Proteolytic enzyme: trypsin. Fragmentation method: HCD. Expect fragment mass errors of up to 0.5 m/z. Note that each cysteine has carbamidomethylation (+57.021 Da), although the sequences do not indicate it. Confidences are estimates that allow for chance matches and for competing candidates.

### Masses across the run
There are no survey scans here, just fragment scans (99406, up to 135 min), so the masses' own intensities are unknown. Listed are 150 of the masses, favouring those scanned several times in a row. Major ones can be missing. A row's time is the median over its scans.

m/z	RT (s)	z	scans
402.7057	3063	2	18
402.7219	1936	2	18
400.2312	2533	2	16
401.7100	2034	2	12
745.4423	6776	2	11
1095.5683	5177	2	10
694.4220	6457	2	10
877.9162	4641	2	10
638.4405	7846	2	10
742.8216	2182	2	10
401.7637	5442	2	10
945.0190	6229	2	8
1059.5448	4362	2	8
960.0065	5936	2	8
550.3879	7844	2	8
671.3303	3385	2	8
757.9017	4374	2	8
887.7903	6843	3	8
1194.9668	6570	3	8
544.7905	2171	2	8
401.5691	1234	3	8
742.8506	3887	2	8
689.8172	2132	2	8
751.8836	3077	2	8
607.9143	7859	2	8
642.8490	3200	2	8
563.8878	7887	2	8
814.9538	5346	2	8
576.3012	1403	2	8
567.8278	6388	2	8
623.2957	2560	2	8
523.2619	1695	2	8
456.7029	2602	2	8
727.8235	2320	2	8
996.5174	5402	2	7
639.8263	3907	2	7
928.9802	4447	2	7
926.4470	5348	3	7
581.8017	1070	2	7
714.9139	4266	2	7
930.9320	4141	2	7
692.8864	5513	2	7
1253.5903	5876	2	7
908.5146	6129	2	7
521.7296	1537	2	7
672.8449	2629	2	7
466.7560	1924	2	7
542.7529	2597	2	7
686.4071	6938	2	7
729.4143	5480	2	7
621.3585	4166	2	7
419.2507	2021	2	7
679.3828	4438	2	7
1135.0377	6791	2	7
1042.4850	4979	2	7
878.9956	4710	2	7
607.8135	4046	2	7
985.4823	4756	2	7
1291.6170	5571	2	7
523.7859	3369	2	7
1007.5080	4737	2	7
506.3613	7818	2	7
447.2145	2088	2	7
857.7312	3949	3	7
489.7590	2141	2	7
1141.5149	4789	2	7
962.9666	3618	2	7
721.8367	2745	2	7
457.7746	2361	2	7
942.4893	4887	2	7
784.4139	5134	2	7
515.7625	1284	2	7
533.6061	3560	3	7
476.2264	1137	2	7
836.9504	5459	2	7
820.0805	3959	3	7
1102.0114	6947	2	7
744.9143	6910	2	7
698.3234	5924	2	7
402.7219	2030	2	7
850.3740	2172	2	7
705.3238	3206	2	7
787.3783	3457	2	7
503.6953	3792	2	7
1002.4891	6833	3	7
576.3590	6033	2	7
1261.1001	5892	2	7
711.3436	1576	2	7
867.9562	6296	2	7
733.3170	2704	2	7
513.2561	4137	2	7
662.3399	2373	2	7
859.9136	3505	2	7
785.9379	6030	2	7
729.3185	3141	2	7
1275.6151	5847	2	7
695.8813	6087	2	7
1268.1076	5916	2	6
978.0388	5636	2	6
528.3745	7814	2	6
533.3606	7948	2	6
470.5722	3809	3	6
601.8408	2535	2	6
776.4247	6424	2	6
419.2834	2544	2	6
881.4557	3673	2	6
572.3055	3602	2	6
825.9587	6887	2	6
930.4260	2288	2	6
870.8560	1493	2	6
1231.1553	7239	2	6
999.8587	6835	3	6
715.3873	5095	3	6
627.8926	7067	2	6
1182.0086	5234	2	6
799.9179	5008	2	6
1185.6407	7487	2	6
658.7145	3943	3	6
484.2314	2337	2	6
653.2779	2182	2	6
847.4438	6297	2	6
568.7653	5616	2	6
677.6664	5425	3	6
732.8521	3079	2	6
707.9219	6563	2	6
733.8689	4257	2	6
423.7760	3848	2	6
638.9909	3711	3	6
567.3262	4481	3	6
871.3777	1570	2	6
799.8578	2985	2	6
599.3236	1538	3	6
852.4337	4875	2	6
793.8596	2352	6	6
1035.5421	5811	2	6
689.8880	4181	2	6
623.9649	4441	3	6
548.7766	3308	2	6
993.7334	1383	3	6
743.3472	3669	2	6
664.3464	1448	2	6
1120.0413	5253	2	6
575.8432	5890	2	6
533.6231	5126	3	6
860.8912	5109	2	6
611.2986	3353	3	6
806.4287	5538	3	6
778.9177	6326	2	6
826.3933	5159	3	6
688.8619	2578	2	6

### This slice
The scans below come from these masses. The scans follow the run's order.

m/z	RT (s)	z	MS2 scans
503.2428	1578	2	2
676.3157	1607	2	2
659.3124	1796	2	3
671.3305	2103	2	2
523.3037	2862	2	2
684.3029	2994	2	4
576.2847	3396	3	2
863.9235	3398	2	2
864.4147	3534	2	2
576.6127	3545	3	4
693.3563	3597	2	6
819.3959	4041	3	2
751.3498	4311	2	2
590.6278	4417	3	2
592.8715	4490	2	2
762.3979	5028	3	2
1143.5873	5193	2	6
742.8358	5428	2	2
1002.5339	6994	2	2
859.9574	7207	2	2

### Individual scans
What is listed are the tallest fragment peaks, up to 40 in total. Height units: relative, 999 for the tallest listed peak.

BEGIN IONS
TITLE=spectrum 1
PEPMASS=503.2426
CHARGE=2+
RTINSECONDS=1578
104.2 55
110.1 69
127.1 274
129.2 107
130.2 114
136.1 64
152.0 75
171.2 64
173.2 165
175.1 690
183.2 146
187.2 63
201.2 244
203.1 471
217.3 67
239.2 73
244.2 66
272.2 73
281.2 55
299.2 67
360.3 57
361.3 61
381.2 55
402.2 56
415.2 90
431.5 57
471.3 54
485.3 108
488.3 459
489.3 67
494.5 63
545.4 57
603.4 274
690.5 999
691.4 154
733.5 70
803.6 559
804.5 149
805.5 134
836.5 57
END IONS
Likeliest peptide: AMISDGAANR (prob. 0.99)
Fragment ions: 104.2 is M immonium | 175.1 is y(1) or a(2) | 203.1 is b(2) | 272.2 is y(2)-NH3 | 299.2 is b(3)-NH3 | 360.3 is y(3) | 402.2 is y(8)++ | 471.3 is y(5)-NH3 | 488.3 is y(5) | 489.3 is y(5) 13C | 603.4 is y(6) | 690.5 is y(7) | 691.4 is y(7) 13C | 803.6 is y(8) | 804.5 is y(8) 13C

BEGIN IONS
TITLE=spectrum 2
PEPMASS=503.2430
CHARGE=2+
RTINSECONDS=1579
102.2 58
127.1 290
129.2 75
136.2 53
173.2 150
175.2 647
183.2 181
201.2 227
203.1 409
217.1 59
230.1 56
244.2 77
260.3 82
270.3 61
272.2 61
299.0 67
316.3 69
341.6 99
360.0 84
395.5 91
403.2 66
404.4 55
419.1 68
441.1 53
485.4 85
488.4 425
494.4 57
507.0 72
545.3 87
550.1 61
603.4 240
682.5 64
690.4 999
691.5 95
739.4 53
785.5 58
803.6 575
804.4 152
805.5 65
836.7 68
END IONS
The same precursor as scan 1 and at about the same time. Recurring here: scan 1's b(2), y(5), y(6), y(7) and y(8).
Likeliest peptide: AMISDGAANR (prob. 0.99)
Fragment ions: 175.2 is y(1) or a(2) | 203.1 is b(2) | 272.2 is y(2)-NH3 | 316.3 is b(3) | 403.2 is b(4) | 488.4 is y(5) | 494.4 is prec-H2O++ | 603.4 is y(6) | 690.4 is y(7) | 691.5 is y(7) 13C | 785.5 is y(8)-H2O | 803.6 is y(8) | 804.4 is y(8) 13C

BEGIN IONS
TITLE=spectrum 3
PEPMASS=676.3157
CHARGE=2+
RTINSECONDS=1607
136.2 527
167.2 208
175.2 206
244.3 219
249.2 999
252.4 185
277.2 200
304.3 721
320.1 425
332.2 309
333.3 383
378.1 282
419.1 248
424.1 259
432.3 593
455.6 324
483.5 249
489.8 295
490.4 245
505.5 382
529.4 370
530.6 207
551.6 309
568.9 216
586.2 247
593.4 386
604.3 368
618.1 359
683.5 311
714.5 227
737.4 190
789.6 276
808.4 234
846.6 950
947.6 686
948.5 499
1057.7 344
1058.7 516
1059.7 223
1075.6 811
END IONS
Likeliest peptide: YLQTGNANADER (prob. 0.99)
Fragment ions: 175.2 is y(1) | 249.2 is a(2) | 277.2 is b(2) | 304.3 is y(2) | 419.1 is y(3) | 424.1 is y(8)++ | 490.4 is y(4) | 586.2 is y(5)-H2O or y(11)-H2O++ | 604.3 is y(5) | 789.6 is y(7) | 846.6 is y(8) | 947.6 is y(9) | 948.5 is y(9) 13C | 1075.6 is y(10)

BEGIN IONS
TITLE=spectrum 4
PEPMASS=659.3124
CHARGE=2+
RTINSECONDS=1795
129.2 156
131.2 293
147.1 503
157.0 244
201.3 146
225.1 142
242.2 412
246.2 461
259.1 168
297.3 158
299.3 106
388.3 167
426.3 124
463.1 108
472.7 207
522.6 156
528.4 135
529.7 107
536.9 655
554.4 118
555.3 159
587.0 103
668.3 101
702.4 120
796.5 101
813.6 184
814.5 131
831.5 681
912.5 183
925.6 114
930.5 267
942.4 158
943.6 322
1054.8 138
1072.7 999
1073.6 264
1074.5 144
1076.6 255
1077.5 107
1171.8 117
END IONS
Likeliest peptide: IQGKEEEEEVGA (prob. 0.99)
Fragment ions: 129.2 is y(2)-H2O | 147.1 is y(2) | 225.1 is b(2)-NH3 | 242.2 is b(2) | 246.2 is y(3) | 299.3 is b(3) | 528.4 is a(5) | 536.9 is b(9)++ | 668.3 is b(6)-NH3 | 796.5 is b(7)-H2O | 925.6 is b(8)-H2O | 943.6 is b(8) | 1072.7 is b(9) | 1073.6 is b(9) 13C | 1076.6 is y(10) | 1077.5 is y(10) 13C | 1171.8 is b(10)

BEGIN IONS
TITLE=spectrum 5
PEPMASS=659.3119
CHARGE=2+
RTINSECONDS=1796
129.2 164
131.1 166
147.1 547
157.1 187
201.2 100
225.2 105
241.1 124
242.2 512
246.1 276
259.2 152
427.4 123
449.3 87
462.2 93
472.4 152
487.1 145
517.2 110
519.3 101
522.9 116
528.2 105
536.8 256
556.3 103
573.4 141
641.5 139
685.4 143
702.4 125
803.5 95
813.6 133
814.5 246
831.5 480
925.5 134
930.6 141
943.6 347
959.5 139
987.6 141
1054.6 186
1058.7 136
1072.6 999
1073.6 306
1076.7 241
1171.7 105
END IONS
The same precursor as scan 4 and at about the same time. Shared peaks include scan 4's b(2), b(8), b(9), b(9)++, b(10), y(2), y(3) and y(10).
Likeliest peptide: IQGKEEEEEVGA (prob. 0.99)
Fragment ions: 129.2 is y(2)-H2O | 147.1 is y(2) | 225.2 is b(2)-NH3 | 242.2 is b(2) | 246.1 is y(3) | 427.4 is b(4) | 472.4 is b(8)++ | 536.8 is b(9)++ | 556.3 is b(5) | 685.4 is b(6) | 814.5 is b(7) | 925.5 is b(8)-H2O | 943.6 is b(8) | 1054.6 is b(9)-H2O | 1072.6 is b(9) | 1073.6 is b(9) 13C | 1076.7 is y(10) | 1171.7 is b(10)

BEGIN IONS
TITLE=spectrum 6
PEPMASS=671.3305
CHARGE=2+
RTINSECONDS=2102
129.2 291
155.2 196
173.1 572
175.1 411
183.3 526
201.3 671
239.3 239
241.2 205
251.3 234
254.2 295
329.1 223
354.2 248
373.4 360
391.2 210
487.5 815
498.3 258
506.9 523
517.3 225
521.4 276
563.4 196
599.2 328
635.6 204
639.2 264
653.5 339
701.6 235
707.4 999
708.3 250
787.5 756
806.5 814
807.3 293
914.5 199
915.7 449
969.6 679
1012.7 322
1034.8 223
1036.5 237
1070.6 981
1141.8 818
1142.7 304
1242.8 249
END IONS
Likeliest peptide: VTATYVDADGTTK (prob. 0.99)
Fragment ions: 129.2 is y(1)-H2O | 183.3 is b(2)-H2O | 201.3 is b(2) | 254.2 is b(3)-H2O | 354.2 is y(7)++ | 373.4 is b(4) | 521.4 is y(5) | 635.6 is b(6) | 707.4 is y(7) | 708.3 is y(7) 13C | 806.5 is y(8) | 807.3 is y(8) 13C | 969.6 is y(9) | 1070.6 is y(10) | 1141.8 is y(11) | 1142.7 is y(11) 13C | 1242.8 is y(12)

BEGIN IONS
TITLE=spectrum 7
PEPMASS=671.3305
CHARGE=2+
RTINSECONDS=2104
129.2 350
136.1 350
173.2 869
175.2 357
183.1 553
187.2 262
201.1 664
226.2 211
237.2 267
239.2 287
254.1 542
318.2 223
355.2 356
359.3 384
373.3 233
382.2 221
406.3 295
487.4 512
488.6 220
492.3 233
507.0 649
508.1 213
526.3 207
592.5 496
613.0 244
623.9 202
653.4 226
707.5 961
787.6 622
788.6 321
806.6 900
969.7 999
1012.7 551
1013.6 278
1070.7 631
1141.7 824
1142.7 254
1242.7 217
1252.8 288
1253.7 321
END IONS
Same precursor as scan 6 and at about the same time. Recurring here: scan 6's b(2), b(4), y(7), y(8), y(9), y(10), y(11) and y(12).
Likeliest peptide: VTATYVDADGTTK (prob. 0.99)
Fragment ions: 129.2 is y(1)-H2O | 136.1 is Y immonium | 173.2 is a(2) | 201.1 is b(2) | 373.3 is b(4) | 406.3 is y(4) | 592.5 is y(6) | 613.0 is y(12)-H2O++ | 707.5 is y(7) | 806.6 is y(8) | 969.7 is y(9) | 1070.7 is y(10) | 1141.7 is y(11) | 1142.7 is y(11) 13C | 1242.7 is y(12)

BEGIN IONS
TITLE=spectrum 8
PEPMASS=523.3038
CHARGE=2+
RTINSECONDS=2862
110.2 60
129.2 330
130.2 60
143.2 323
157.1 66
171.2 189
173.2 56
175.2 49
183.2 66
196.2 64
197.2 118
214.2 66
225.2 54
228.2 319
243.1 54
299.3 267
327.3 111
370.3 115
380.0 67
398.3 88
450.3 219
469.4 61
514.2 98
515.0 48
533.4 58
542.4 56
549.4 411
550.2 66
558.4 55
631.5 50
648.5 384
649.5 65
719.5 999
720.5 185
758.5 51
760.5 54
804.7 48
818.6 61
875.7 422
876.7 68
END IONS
Likeliest peptide: GLGVAVVSTSR (prob. 0.99)
Fragment ions: 143.2 is a(2) | 157.1 is y(1)-H2O | 171.2 is b(2) | 175.2 is y(1) | 228.2 is b(3) | 299.3 is a(4) | 327.3 is b(4) | 370.3 is a(5) | 398.3 is b(5) | 450.3 is y(4) | 469.4 is a(6) | 514.2 is prec-H2O++ | 549.4 is y(5) | 550.2 is y(5) 13C | 631.5 is y(6)-NH3 | 648.5 is y(6) | 649.5 is y(6) 13C | 719.5 is y(7) | 720.5 is y(7) 13C | 818.6 is y(8) | 875.7 is y(9) | 876.7 is y(9) 13C

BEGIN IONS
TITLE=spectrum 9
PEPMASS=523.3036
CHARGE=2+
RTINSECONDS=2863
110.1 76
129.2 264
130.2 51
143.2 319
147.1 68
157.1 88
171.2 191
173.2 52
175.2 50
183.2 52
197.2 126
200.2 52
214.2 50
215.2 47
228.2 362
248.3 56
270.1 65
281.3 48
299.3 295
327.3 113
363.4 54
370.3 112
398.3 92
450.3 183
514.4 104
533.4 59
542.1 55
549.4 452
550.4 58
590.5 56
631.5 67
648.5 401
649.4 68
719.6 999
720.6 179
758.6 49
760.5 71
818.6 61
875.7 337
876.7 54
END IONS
The same precursor as scan 8 and at about the same time. Shared peaks include scan 8's b(5), y(1), y(4), y(5), y(6), y(7), y(8) and y(9).
Likeliest peptide: GLGVAVVSTSR (prob. 0.99)
Fragment ions: 143.2 is a(2) | 157.1 is y(1)-H2O | 171.2 is b(2) | 175.2 is y(1) | 200.2 is a(3) | 228.2 is b(3) | 299.3 is a(4) | 327.3 is b(4) | 363.4 is y(3) | 370.3 is a(5) | 398.3 is b(5) | 450.3 is y(4) | 514.4 is prec-H2O++ | 549.4 is y(5) | 550.4 is y(5) 13C | 648.5 is y(6) | 649.4 is y(6) 13C | 719.6 is y(7) | 720.6 is y(7) 13C | 818.6 is y(8) | 875.7 is y(9) | 876.7 is y(9) 13C

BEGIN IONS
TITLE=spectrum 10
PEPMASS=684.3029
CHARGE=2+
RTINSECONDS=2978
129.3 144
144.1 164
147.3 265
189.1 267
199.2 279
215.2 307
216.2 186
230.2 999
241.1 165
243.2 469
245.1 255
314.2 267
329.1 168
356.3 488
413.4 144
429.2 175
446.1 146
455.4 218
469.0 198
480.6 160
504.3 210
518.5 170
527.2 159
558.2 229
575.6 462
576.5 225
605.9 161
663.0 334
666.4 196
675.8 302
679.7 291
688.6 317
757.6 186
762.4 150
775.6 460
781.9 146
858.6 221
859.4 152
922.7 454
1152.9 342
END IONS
Likeliest peptide: DTDNM(+15.99)SLADIEK (prob. 0.99)
Fragment ions: 129.3 is y(1)-H2O | 147.3 is y(1) | 189.1 is a(2) | 199.2 is b(2)-H2O | 314.2 is b(3)-H2O | 429.2 is b(4)-NH3 | 446.1 is b(4) | 504.3 is y(4) | 575.6 is y(5) | 576.5 is y(5) 13C | 675.8 is prec-H2O++ | 688.6 is y(6) | 757.6 is y(7)-H2O | 775.6 is y(7) | 922.7 is y(8)

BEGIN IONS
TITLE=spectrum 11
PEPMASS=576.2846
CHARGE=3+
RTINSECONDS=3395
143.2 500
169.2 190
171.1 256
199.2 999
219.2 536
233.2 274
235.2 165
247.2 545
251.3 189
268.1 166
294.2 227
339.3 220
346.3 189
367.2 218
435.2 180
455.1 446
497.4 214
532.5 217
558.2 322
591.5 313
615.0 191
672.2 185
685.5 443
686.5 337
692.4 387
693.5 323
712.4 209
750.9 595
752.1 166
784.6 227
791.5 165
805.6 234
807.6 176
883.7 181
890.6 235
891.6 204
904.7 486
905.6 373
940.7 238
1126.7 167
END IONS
Likeliest peptide: LIGTSEGEEVWAHNGK (prob. 0.90)
Fragment ions: 199.2 is a(2) | 367.2 is b(4)-H2O | 455.1 is y(4) | 672.2 is y(12)++ | 712.4 is y(6) | 750.9 is y(14)++ | 807.6 is y(15)++ | 940.7 is y(8) | 1126.7 is y(10)

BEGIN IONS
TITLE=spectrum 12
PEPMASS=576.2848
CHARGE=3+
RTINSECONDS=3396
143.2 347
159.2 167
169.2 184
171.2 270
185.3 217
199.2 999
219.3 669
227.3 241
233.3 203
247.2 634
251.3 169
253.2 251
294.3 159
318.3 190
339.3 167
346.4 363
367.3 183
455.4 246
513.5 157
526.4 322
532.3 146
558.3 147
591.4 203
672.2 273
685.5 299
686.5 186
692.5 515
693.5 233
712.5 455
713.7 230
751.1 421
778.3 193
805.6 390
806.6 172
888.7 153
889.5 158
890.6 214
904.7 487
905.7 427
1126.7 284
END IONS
The same precursor as scan 11 and at about the same time. The peaks in common include that scan's y(4), y(6), y(10), y(12)++ and y(14)++.
Likeliest peptide: LIGTSEGEEVWAHNGK (prob. 0.90)
Fragment ions: 159.2 is W immonium | 199.2 is a(2) | 227.3 is b(2) | 318.3 is y(3) | 367.3 is b(4)-H2O | 455.4 is y(4) | 526.4 is y(5) | 672.2 is y(12)++ | 712.5 is y(6) | 713.7 is y(6) 13C | 751.1 is y(14)++ | 1126.7 is y(10)

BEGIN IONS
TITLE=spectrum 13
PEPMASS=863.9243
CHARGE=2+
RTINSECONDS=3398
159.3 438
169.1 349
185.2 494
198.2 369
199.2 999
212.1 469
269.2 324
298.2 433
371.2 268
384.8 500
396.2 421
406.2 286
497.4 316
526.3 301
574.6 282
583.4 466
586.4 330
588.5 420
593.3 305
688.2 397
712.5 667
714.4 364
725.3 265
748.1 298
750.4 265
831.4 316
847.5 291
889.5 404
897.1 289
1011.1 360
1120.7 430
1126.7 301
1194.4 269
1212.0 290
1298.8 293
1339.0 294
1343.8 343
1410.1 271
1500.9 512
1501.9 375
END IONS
The same neutral mass as scan 12, in a different charge state and at about the same time. Shared peaks include scan 12's y(5), y(6) and y(10).
Likeliest peptide: LIGTSEGEEVWAHNGK (prob. 0.90)
Fragment ions: 159.3 is W immonium | 199.2 is a(2) | 526.3 is y(5) | 583.4 is b(6)-H2O | 712.5 is y(6) | 1126.7 is y(10) | 1500.9 is y(14) | 1501.9 is y(14) 13C

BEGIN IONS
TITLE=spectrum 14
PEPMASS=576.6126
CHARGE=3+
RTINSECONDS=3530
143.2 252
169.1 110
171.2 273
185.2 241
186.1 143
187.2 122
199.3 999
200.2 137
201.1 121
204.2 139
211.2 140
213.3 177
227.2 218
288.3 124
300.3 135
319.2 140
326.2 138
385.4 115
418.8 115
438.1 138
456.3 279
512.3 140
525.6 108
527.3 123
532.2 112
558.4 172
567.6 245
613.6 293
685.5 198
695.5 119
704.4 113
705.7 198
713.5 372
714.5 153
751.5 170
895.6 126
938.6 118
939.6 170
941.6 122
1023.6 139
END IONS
Likeliest peptide: LIGTSEGEEVWAHN(+0.98)GK (prob. 0.98)
Fragment ions: 199.3 is a(2) | 204.2 is y(2) | 227.2 is b(2) | 319.2 is y(3) | 385.4 is b(4) or b(8)-H2O++ | 456.3 is y(4) | 527.3 is y(5) | 705.7 is b(13)++ | 713.5 is y(6) | 714.5 is y(6) 13C | 751.5 is y(14)++ | 941.6 is y(8)

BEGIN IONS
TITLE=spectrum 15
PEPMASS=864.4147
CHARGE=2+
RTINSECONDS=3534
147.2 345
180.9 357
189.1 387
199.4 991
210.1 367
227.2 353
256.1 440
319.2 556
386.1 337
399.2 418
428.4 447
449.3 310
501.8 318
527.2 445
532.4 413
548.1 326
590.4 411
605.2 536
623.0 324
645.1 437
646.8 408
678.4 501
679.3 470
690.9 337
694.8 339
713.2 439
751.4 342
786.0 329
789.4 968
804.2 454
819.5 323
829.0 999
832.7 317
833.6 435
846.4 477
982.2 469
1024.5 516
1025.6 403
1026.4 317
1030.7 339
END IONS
Likeliest peptide: LIGTSEGEEVWAHN(+0.98)GK (prob. 0.40)
Fragment ions: 147.2 is y(1) | 227.2 is b(2) | 256.1 is a(3) | 319.2 is y(3) | 527.2 is y(5) | 713.2 is y(6) | 751.4 is y(14)++

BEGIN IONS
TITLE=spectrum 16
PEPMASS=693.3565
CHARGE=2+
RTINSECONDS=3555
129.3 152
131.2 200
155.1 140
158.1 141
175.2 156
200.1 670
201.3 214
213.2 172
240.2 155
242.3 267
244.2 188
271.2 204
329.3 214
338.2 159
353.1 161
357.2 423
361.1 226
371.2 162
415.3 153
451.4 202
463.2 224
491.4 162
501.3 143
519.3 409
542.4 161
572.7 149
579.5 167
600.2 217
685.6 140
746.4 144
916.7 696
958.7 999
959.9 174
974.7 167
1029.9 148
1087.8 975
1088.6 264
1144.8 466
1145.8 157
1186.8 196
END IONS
Likeliest peptide: GAAVEGSTVYLYR (prob. 0.99)
Fragment ions: 129.3 is b(2) | 175.2 is y(1) | 200.1 is b(3) | 338.2 is y(2) | 451.4 is y(3) | 958.7 is y(8) | 959.9 is y(8) 13C | 1087.8 is y(9) | 1088.6 is y(9) 13C | 1186.8 is y(10)

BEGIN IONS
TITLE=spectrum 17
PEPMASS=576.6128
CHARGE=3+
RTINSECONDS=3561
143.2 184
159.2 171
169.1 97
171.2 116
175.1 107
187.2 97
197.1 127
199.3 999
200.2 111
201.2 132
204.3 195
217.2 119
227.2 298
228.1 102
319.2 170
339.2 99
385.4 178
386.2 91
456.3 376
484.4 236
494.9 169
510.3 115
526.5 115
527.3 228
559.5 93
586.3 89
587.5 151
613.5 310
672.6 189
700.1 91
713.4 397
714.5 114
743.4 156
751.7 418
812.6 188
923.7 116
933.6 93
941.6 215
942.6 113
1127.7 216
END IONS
Same precursor as scan 14. Recurring here: that scan's b(2), y(2), y(3), y(4), y(5), y(6), y(8) and y(14)++.
Likeliest peptide: LIGTSEGEEVWAHN(+0.98)GK (prob. 0.98)
Fragment ions: 159.2 is W immonium | 187.2 is y(2)-NH3 | 199.3 is a(2) | 204.3 is y(2) | 227.2 is b(2) | 319.2 is y(3) | 385.4 is b(4) | 456.3 is y(4) | 510.3 is y(5)-NH3 | 527.3 is y(5) | 672.6 is y(12)++ | 713.4 is y(6) | 714.5 is y(6) 13C | 751.7 is y(14)++ | 812.6 is y(7) | 941.6 is y(8) | 942.6 is y(8) 13C | 1127.7 is y(10)

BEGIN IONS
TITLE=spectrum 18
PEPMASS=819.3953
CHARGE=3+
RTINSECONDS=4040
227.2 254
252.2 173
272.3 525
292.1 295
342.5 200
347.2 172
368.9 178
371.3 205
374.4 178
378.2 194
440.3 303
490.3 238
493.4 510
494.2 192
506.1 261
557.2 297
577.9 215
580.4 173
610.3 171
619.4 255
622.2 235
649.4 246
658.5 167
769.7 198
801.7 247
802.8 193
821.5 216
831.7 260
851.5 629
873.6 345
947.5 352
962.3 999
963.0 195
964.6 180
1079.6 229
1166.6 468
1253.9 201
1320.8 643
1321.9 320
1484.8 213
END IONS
Likeliest peptide: GAYLEPATVAYPDKADVDQNYR (prob. 0.35)
Fragment ions: 292.1 is b(3) | 580.4 is y(4) | 831.7 is b(16)++ | 962.3 is y(17)++ | 1320.8 is y(11) | 1321.9 is y(11) 13C

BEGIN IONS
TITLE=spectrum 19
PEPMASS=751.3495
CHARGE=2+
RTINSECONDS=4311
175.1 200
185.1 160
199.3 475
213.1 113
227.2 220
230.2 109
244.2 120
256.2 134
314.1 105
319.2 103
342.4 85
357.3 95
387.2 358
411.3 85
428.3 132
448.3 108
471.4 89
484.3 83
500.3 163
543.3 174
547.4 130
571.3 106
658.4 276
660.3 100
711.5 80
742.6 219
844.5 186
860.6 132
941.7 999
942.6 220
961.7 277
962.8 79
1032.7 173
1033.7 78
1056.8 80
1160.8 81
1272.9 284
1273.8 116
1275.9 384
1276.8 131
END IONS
Likeliest peptide: QTTDDPWSALPDR (prob. 0.99)
Fragment ions: 175.1 is y(1) | 213.1 is b(2)-NH3 | 230.2 is b(2) | 314.1 is b(3)-NH3 | 387.2 is y(3) | 428.3 is b(4)-H2O | 471.4 is y(8)++ | 500.3 is y(4) | 543.3 is b(5)-H2O | 571.3 is y(5) | 658.4 is y(6) or b(6) | 742.6 is prec-H2O++ | 844.5 is y(7) or b(7) | 941.7 is y(8) | 942.6 is y(8) 13C | 1056.8 is y(9) | 1272.9 is y(11) | 1273.8 is y(11) 13C

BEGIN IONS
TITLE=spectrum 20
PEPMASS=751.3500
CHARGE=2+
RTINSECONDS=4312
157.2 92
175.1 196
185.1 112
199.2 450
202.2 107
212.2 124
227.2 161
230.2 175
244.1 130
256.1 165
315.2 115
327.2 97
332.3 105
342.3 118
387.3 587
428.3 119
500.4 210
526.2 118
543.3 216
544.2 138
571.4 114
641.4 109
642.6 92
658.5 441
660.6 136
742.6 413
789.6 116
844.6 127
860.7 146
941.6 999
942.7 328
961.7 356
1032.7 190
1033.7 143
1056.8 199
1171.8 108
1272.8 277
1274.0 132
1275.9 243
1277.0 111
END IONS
The same precursor as scan 19 and at about the same time. The peaks in common include that scan's b(2), y(1), y(3), y(4), y(5), y(8), y(9) and y(11).
Likeliest peptide: QTTDDPWSALPDR (prob. 0.99)
Fragment ions: 157.2 is y(1)-H2O | 175.1 is y(1) | 202.2 is a(2) | 212.2 is b(2)-H2O | 230.2 is b(2) | 387.3 is y(3) | 428.3 is b(4)-H2O | 500.4 is y(4) | 543.3 is b(5)-H2O | 571.4 is y(5) | 641.4 is b(6)-NH3 or y(6)-NH3 | 658.5 is y(6) | 742.6 is prec-H2O++ | 844.6 is y(7) or b(7) | 941.6 is y(8) | 942.7 is y(8) 13C | 1056.8 is y(9) | 1171.8 is y(10) | 1272.8 is y(11) | 1274.0 is y(11) 13C

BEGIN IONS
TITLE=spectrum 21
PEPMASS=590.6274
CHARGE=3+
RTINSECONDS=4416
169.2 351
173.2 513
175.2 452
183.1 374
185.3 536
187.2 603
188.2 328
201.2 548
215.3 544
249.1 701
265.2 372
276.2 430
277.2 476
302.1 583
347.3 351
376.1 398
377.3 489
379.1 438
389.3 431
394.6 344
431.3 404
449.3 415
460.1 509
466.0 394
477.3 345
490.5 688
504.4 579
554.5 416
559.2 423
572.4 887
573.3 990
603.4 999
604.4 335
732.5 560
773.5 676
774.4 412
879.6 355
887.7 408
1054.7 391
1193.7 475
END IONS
Likeliest peptide: FEDGKFSDAGLVDTIR (prob. 0.98)
Fragment ions: 175.2 is y(1) | 249.1 is a(2) | 277.2 is b(2) | 389.3 is y(3) | 449.3 is b(4) | 504.4 is y(4) | 603.4 is y(5) | 604.4 is y(5) 13C | 773.5 is y(7) | 774.4 is y(7) 13C | 1193.7 is y(11)

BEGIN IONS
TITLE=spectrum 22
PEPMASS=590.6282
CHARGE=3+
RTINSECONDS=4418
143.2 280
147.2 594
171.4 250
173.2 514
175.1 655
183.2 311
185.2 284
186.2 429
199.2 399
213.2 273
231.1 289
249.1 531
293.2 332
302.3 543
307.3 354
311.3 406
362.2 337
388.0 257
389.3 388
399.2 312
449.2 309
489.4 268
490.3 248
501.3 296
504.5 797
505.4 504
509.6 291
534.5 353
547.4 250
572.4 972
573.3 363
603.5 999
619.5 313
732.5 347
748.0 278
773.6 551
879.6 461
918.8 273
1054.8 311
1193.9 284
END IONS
The same precursor as scan 21 and at about the same time. Recurring here: scan 21's b(4), y(1), y(3), y(4), y(5), y(7) and y(11).
Likeliest peptide: FEDGKFSDAGLVDTIR (prob. 0.99)
Fragment ions: 175.1 is y(1) | 249.1 is a(2) | 302.3 is y(5)++ | 389.3 is y(3) | 449.2 is b(4) | 504.5 is y(4) | 603.5 is y(5) | 773.6 is y(7) | 1054.8 is b(10) | 1193.9 is y(11)

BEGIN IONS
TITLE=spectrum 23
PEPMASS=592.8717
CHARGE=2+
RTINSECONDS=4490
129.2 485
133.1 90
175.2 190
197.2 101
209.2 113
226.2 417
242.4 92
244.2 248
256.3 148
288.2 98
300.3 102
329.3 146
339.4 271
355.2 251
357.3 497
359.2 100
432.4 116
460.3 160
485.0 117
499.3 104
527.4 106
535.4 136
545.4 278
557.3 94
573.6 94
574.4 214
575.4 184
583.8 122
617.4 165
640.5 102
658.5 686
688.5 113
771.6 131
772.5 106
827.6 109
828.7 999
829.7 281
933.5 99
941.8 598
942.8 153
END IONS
Likeliest peptide: DKLGILLGVTR (prob. 0.99)
Fragment ions: 175.2 is y(1) | 226.2 is b(2)-H2O | 244.2 is b(2) | 329.3 is a(3) | 339.4 is b(3)-H2O | 357.3 is b(3) | 432.4 is y(4) | 527.4 is b(5) | 535.4 is y(10)++ | 545.4 is y(5) | 583.8 is prec-H2O++ | 640.5 is b(6) | 658.5 is y(6) | 771.6 is y(7) | 828.7 is y(8) | 829.7 is y(8) 13C | 941.8 is y(9) | 942.8 is y(9) 13C

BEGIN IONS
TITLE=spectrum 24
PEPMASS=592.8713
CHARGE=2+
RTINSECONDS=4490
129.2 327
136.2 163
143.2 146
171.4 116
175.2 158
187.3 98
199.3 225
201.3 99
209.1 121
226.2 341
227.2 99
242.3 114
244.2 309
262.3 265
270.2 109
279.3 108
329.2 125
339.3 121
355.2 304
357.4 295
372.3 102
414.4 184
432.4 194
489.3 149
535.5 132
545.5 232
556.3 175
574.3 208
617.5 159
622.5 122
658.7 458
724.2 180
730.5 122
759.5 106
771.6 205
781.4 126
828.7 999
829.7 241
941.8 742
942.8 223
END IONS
The same precursor as scan 23 and at about the same time. The peaks in common include scan 23's y(1), y(4), y(5), y(6), y(7), y(8), y(9) and y(10)++.
Likeliest peptide: DKLGILLGVTR (prob. 0.99)
Fragment ions: 175.2 is y(1) | 226.2 is b(2)-H2O | 244.2 is b(2) | 339.3 is b(3)-H2O | 357.4 is b(3) | 414.4 is b(4) | 432.4 is y(4) | 535.5 is y(10)++ | 545.5 is y(5) | 622.5 is b(6)-H2O | 658.7 is y(6) | 771.6 is y(7) | 828.7 is y(8) | 829.7 is y(8) 13C | 941.8 is y(9) | 942.8 is y(9) 13C

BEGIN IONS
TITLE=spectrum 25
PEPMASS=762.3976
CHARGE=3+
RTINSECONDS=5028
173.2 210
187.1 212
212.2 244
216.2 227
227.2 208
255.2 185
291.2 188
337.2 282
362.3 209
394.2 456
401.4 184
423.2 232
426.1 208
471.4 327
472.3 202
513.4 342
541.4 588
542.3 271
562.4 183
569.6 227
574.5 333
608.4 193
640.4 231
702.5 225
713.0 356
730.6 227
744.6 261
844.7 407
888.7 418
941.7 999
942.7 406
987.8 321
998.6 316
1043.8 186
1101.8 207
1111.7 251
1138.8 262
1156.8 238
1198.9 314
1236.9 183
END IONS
Likeliest peptide: EPQGFVADATINTPNGVLVASGK (prob. 0.90)
Fragment ions: 227.2 is b(2) | 291.2 is y(3) | 362.3 is y(4) | 423.2 is y(9)++ or b(8)++ | 471.4 is y(10)++ | 541.4 is b(5)-H2O | 542.3 is b(5)-H2O 13C | 574.5 is y(6) | 640.4 is b(6)-H2O | 730.6 is y(8) | 844.7 is y(9) | 941.7 is y(10) | 942.7 is y(10) 13C | 1111.7 is b(11)-H2O | 1138.8 is y(12)-H2O | 1156.8 is y(12)

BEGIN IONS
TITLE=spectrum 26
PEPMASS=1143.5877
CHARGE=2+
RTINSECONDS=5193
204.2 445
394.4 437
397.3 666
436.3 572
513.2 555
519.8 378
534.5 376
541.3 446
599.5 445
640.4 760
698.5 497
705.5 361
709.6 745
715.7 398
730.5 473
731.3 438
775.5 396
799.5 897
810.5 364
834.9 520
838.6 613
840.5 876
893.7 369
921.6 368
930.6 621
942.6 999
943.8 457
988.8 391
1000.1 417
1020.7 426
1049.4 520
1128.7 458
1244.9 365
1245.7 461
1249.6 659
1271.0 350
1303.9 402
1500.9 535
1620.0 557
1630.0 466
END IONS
Likeliest peptide: EPQGFVADATINTPN(+0.98)GVLVASGK (prob. 0.30)
Fragment ions: 204.2 is y(2) | 394.4 is b(4)-H2O | 541.3 is b(5)-H2O | 640.4 is b(6)-H2O | 730.5 is y(8) | 942.6 is y(10) | 943.8 is y(10) 13C | 1271.0 is y(13)

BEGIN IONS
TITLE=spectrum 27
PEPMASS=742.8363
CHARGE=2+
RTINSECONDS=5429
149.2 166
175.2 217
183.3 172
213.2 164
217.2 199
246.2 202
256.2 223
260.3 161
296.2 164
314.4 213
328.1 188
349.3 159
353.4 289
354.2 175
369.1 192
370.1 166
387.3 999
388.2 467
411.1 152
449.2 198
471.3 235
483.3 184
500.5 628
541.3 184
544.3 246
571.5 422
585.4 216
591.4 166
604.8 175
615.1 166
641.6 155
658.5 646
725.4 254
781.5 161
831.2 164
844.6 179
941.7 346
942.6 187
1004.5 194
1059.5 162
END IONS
Against scan 19, the neutral mass is about 17.03 Da lighter. Recurring here: that scan's y(1), y(3), y(4), y(5) and y(8). Shifted by that mass: that scan's b(2) to 213.2.
Likeliest peptide: (-17.03)-QTTDDPWSALPDR (prob. 0.99)
Fragment ions: 175.2 is y(1) | 213.2 is b(2) | 296.2 is b(3)-H2O | 314.4 is b(3) | 387.3 is y(3) | 483.3 is y(4)-NH3 | 500.5 is y(4) | 544.3 is b(5) | 571.5 is y(5) | 641.6 is b(6) or y(6)-NH3 | 658.5 is y(6) | 844.6 is y(7) | 941.7 is y(8) | 942.6 is y(8) 13C

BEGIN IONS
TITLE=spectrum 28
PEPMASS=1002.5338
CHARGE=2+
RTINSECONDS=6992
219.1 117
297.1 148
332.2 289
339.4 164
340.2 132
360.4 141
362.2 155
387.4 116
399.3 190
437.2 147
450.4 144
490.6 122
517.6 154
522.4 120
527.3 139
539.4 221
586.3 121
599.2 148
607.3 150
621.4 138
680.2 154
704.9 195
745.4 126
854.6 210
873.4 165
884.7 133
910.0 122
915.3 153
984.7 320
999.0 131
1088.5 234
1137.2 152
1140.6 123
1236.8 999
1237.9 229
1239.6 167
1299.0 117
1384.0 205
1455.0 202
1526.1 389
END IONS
Likeliest peptide: M(+15.99)ALFAAFPGPAVLLTTPDR (prob. 0.90)
Fragment ions: 219.1 is b(2) | 332.2 is b(3) | 387.4 is y(3) | 522.4 is a(5) | 621.4 is b(6) | 884.7 is y(17)-H2O++ | 1236.8 is y(12) | 1237.9 is y(12) 13C | 1384.0 is y(13) | 1455.0 is y(14) | 1526.1 is y(15)

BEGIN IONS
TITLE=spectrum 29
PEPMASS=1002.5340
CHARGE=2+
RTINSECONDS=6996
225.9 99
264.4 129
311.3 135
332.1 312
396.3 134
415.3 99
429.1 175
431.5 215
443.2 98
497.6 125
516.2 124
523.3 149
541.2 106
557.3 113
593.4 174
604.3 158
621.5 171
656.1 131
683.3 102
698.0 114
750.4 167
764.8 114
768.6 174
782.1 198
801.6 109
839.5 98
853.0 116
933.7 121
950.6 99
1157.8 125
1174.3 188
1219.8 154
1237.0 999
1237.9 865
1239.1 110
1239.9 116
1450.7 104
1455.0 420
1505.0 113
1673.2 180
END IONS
Same precursor as scan 28 and at about the same time. Recurring here: scan 28's b(3), b(6), y(12) and y(14).
Likeliest peptide: M(+15.99)ALFAAFPGPAVLLTTPDR (prob. 0.60)
Fragment ions: 332.1 is b(3) | 593.4 is a(6) | 621.5 is b(6) | 750.4 is b(7)-H2O | 768.6 is b(7) | 1219.8 is y(12)-NH3 | 1237.0 is y(12) | 1237.9 is y(12) 13C | 1455.0 is y(14) | 1673.2 is y(16)

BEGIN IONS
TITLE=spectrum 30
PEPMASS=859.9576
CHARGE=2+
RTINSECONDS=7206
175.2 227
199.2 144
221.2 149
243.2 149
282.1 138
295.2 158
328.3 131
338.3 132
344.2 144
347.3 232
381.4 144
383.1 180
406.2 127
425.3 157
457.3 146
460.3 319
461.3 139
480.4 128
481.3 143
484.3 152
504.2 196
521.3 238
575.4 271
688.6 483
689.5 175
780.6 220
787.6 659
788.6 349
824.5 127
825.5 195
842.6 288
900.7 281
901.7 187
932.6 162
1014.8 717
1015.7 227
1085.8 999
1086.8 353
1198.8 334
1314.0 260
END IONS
Likeliest peptide: YGGQDLANIVIDLATR (prob. 0.99)
Fragment ions: 175.2 is y(1) | 221.2 is b(2) | 347.3 is y(3) | 406.2 is b(4) | 460.3 is y(4) | 504.2 is b(5)-NH3 | 521.3 is b(5) | 575.4 is y(5) | 688.6 is y(6) | 689.5 is y(6) 13C | 787.6 is y(7) | 788.6 is y(7) 13C | 900.7 is y(8) | 901.7 is y(8) 13C | 932.6 is b(9) | 1014.8 is y(9) | 1015.7 is y(9) 13C | 1085.8 is y(10) | 1086.8 is y(10) 13C | 1198.8 is y(11) | 1314.0 is y(12)

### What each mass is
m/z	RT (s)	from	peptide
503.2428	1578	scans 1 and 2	AMISDGAANR
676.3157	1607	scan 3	YLQTGNANADER
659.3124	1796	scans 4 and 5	IQGKEEEEEVGA
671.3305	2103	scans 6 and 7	VTATYVDADGTTK
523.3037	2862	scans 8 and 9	GLGVAVVSTSR
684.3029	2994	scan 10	DTDNM(+15.99)SLADIEK
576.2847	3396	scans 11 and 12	LIGTSEGEEVWAHNGK
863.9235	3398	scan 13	LIGTSEGEEVWAHNGK
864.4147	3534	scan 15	LIGTSEGEEVWAHN(+0.98)GK (only a guess)
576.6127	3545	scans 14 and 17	LIGTSEGEEVWAHN(+0.98)GK
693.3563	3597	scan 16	GAAVEGSTVYLYR
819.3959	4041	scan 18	GAYLEPATVAYPDKADVDQNYR (only a guess)
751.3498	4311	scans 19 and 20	QTTDDPWSALPDR
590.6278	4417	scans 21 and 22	FEDGKFSDAGLVDTIR
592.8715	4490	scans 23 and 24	DKLGILLGVTR
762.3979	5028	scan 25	EPQGFVADATINTPNGVLVASGK
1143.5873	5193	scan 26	EPQGFVADATINTPN(+0.98)GVLVASGK (only a guess)
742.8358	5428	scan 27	(-17.03)-QTTDDPWSALPDR
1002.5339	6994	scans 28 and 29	M(+15.99)ALFAAFPGPAVLLTTPDR
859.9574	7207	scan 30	YGGQDLANIVIDLATR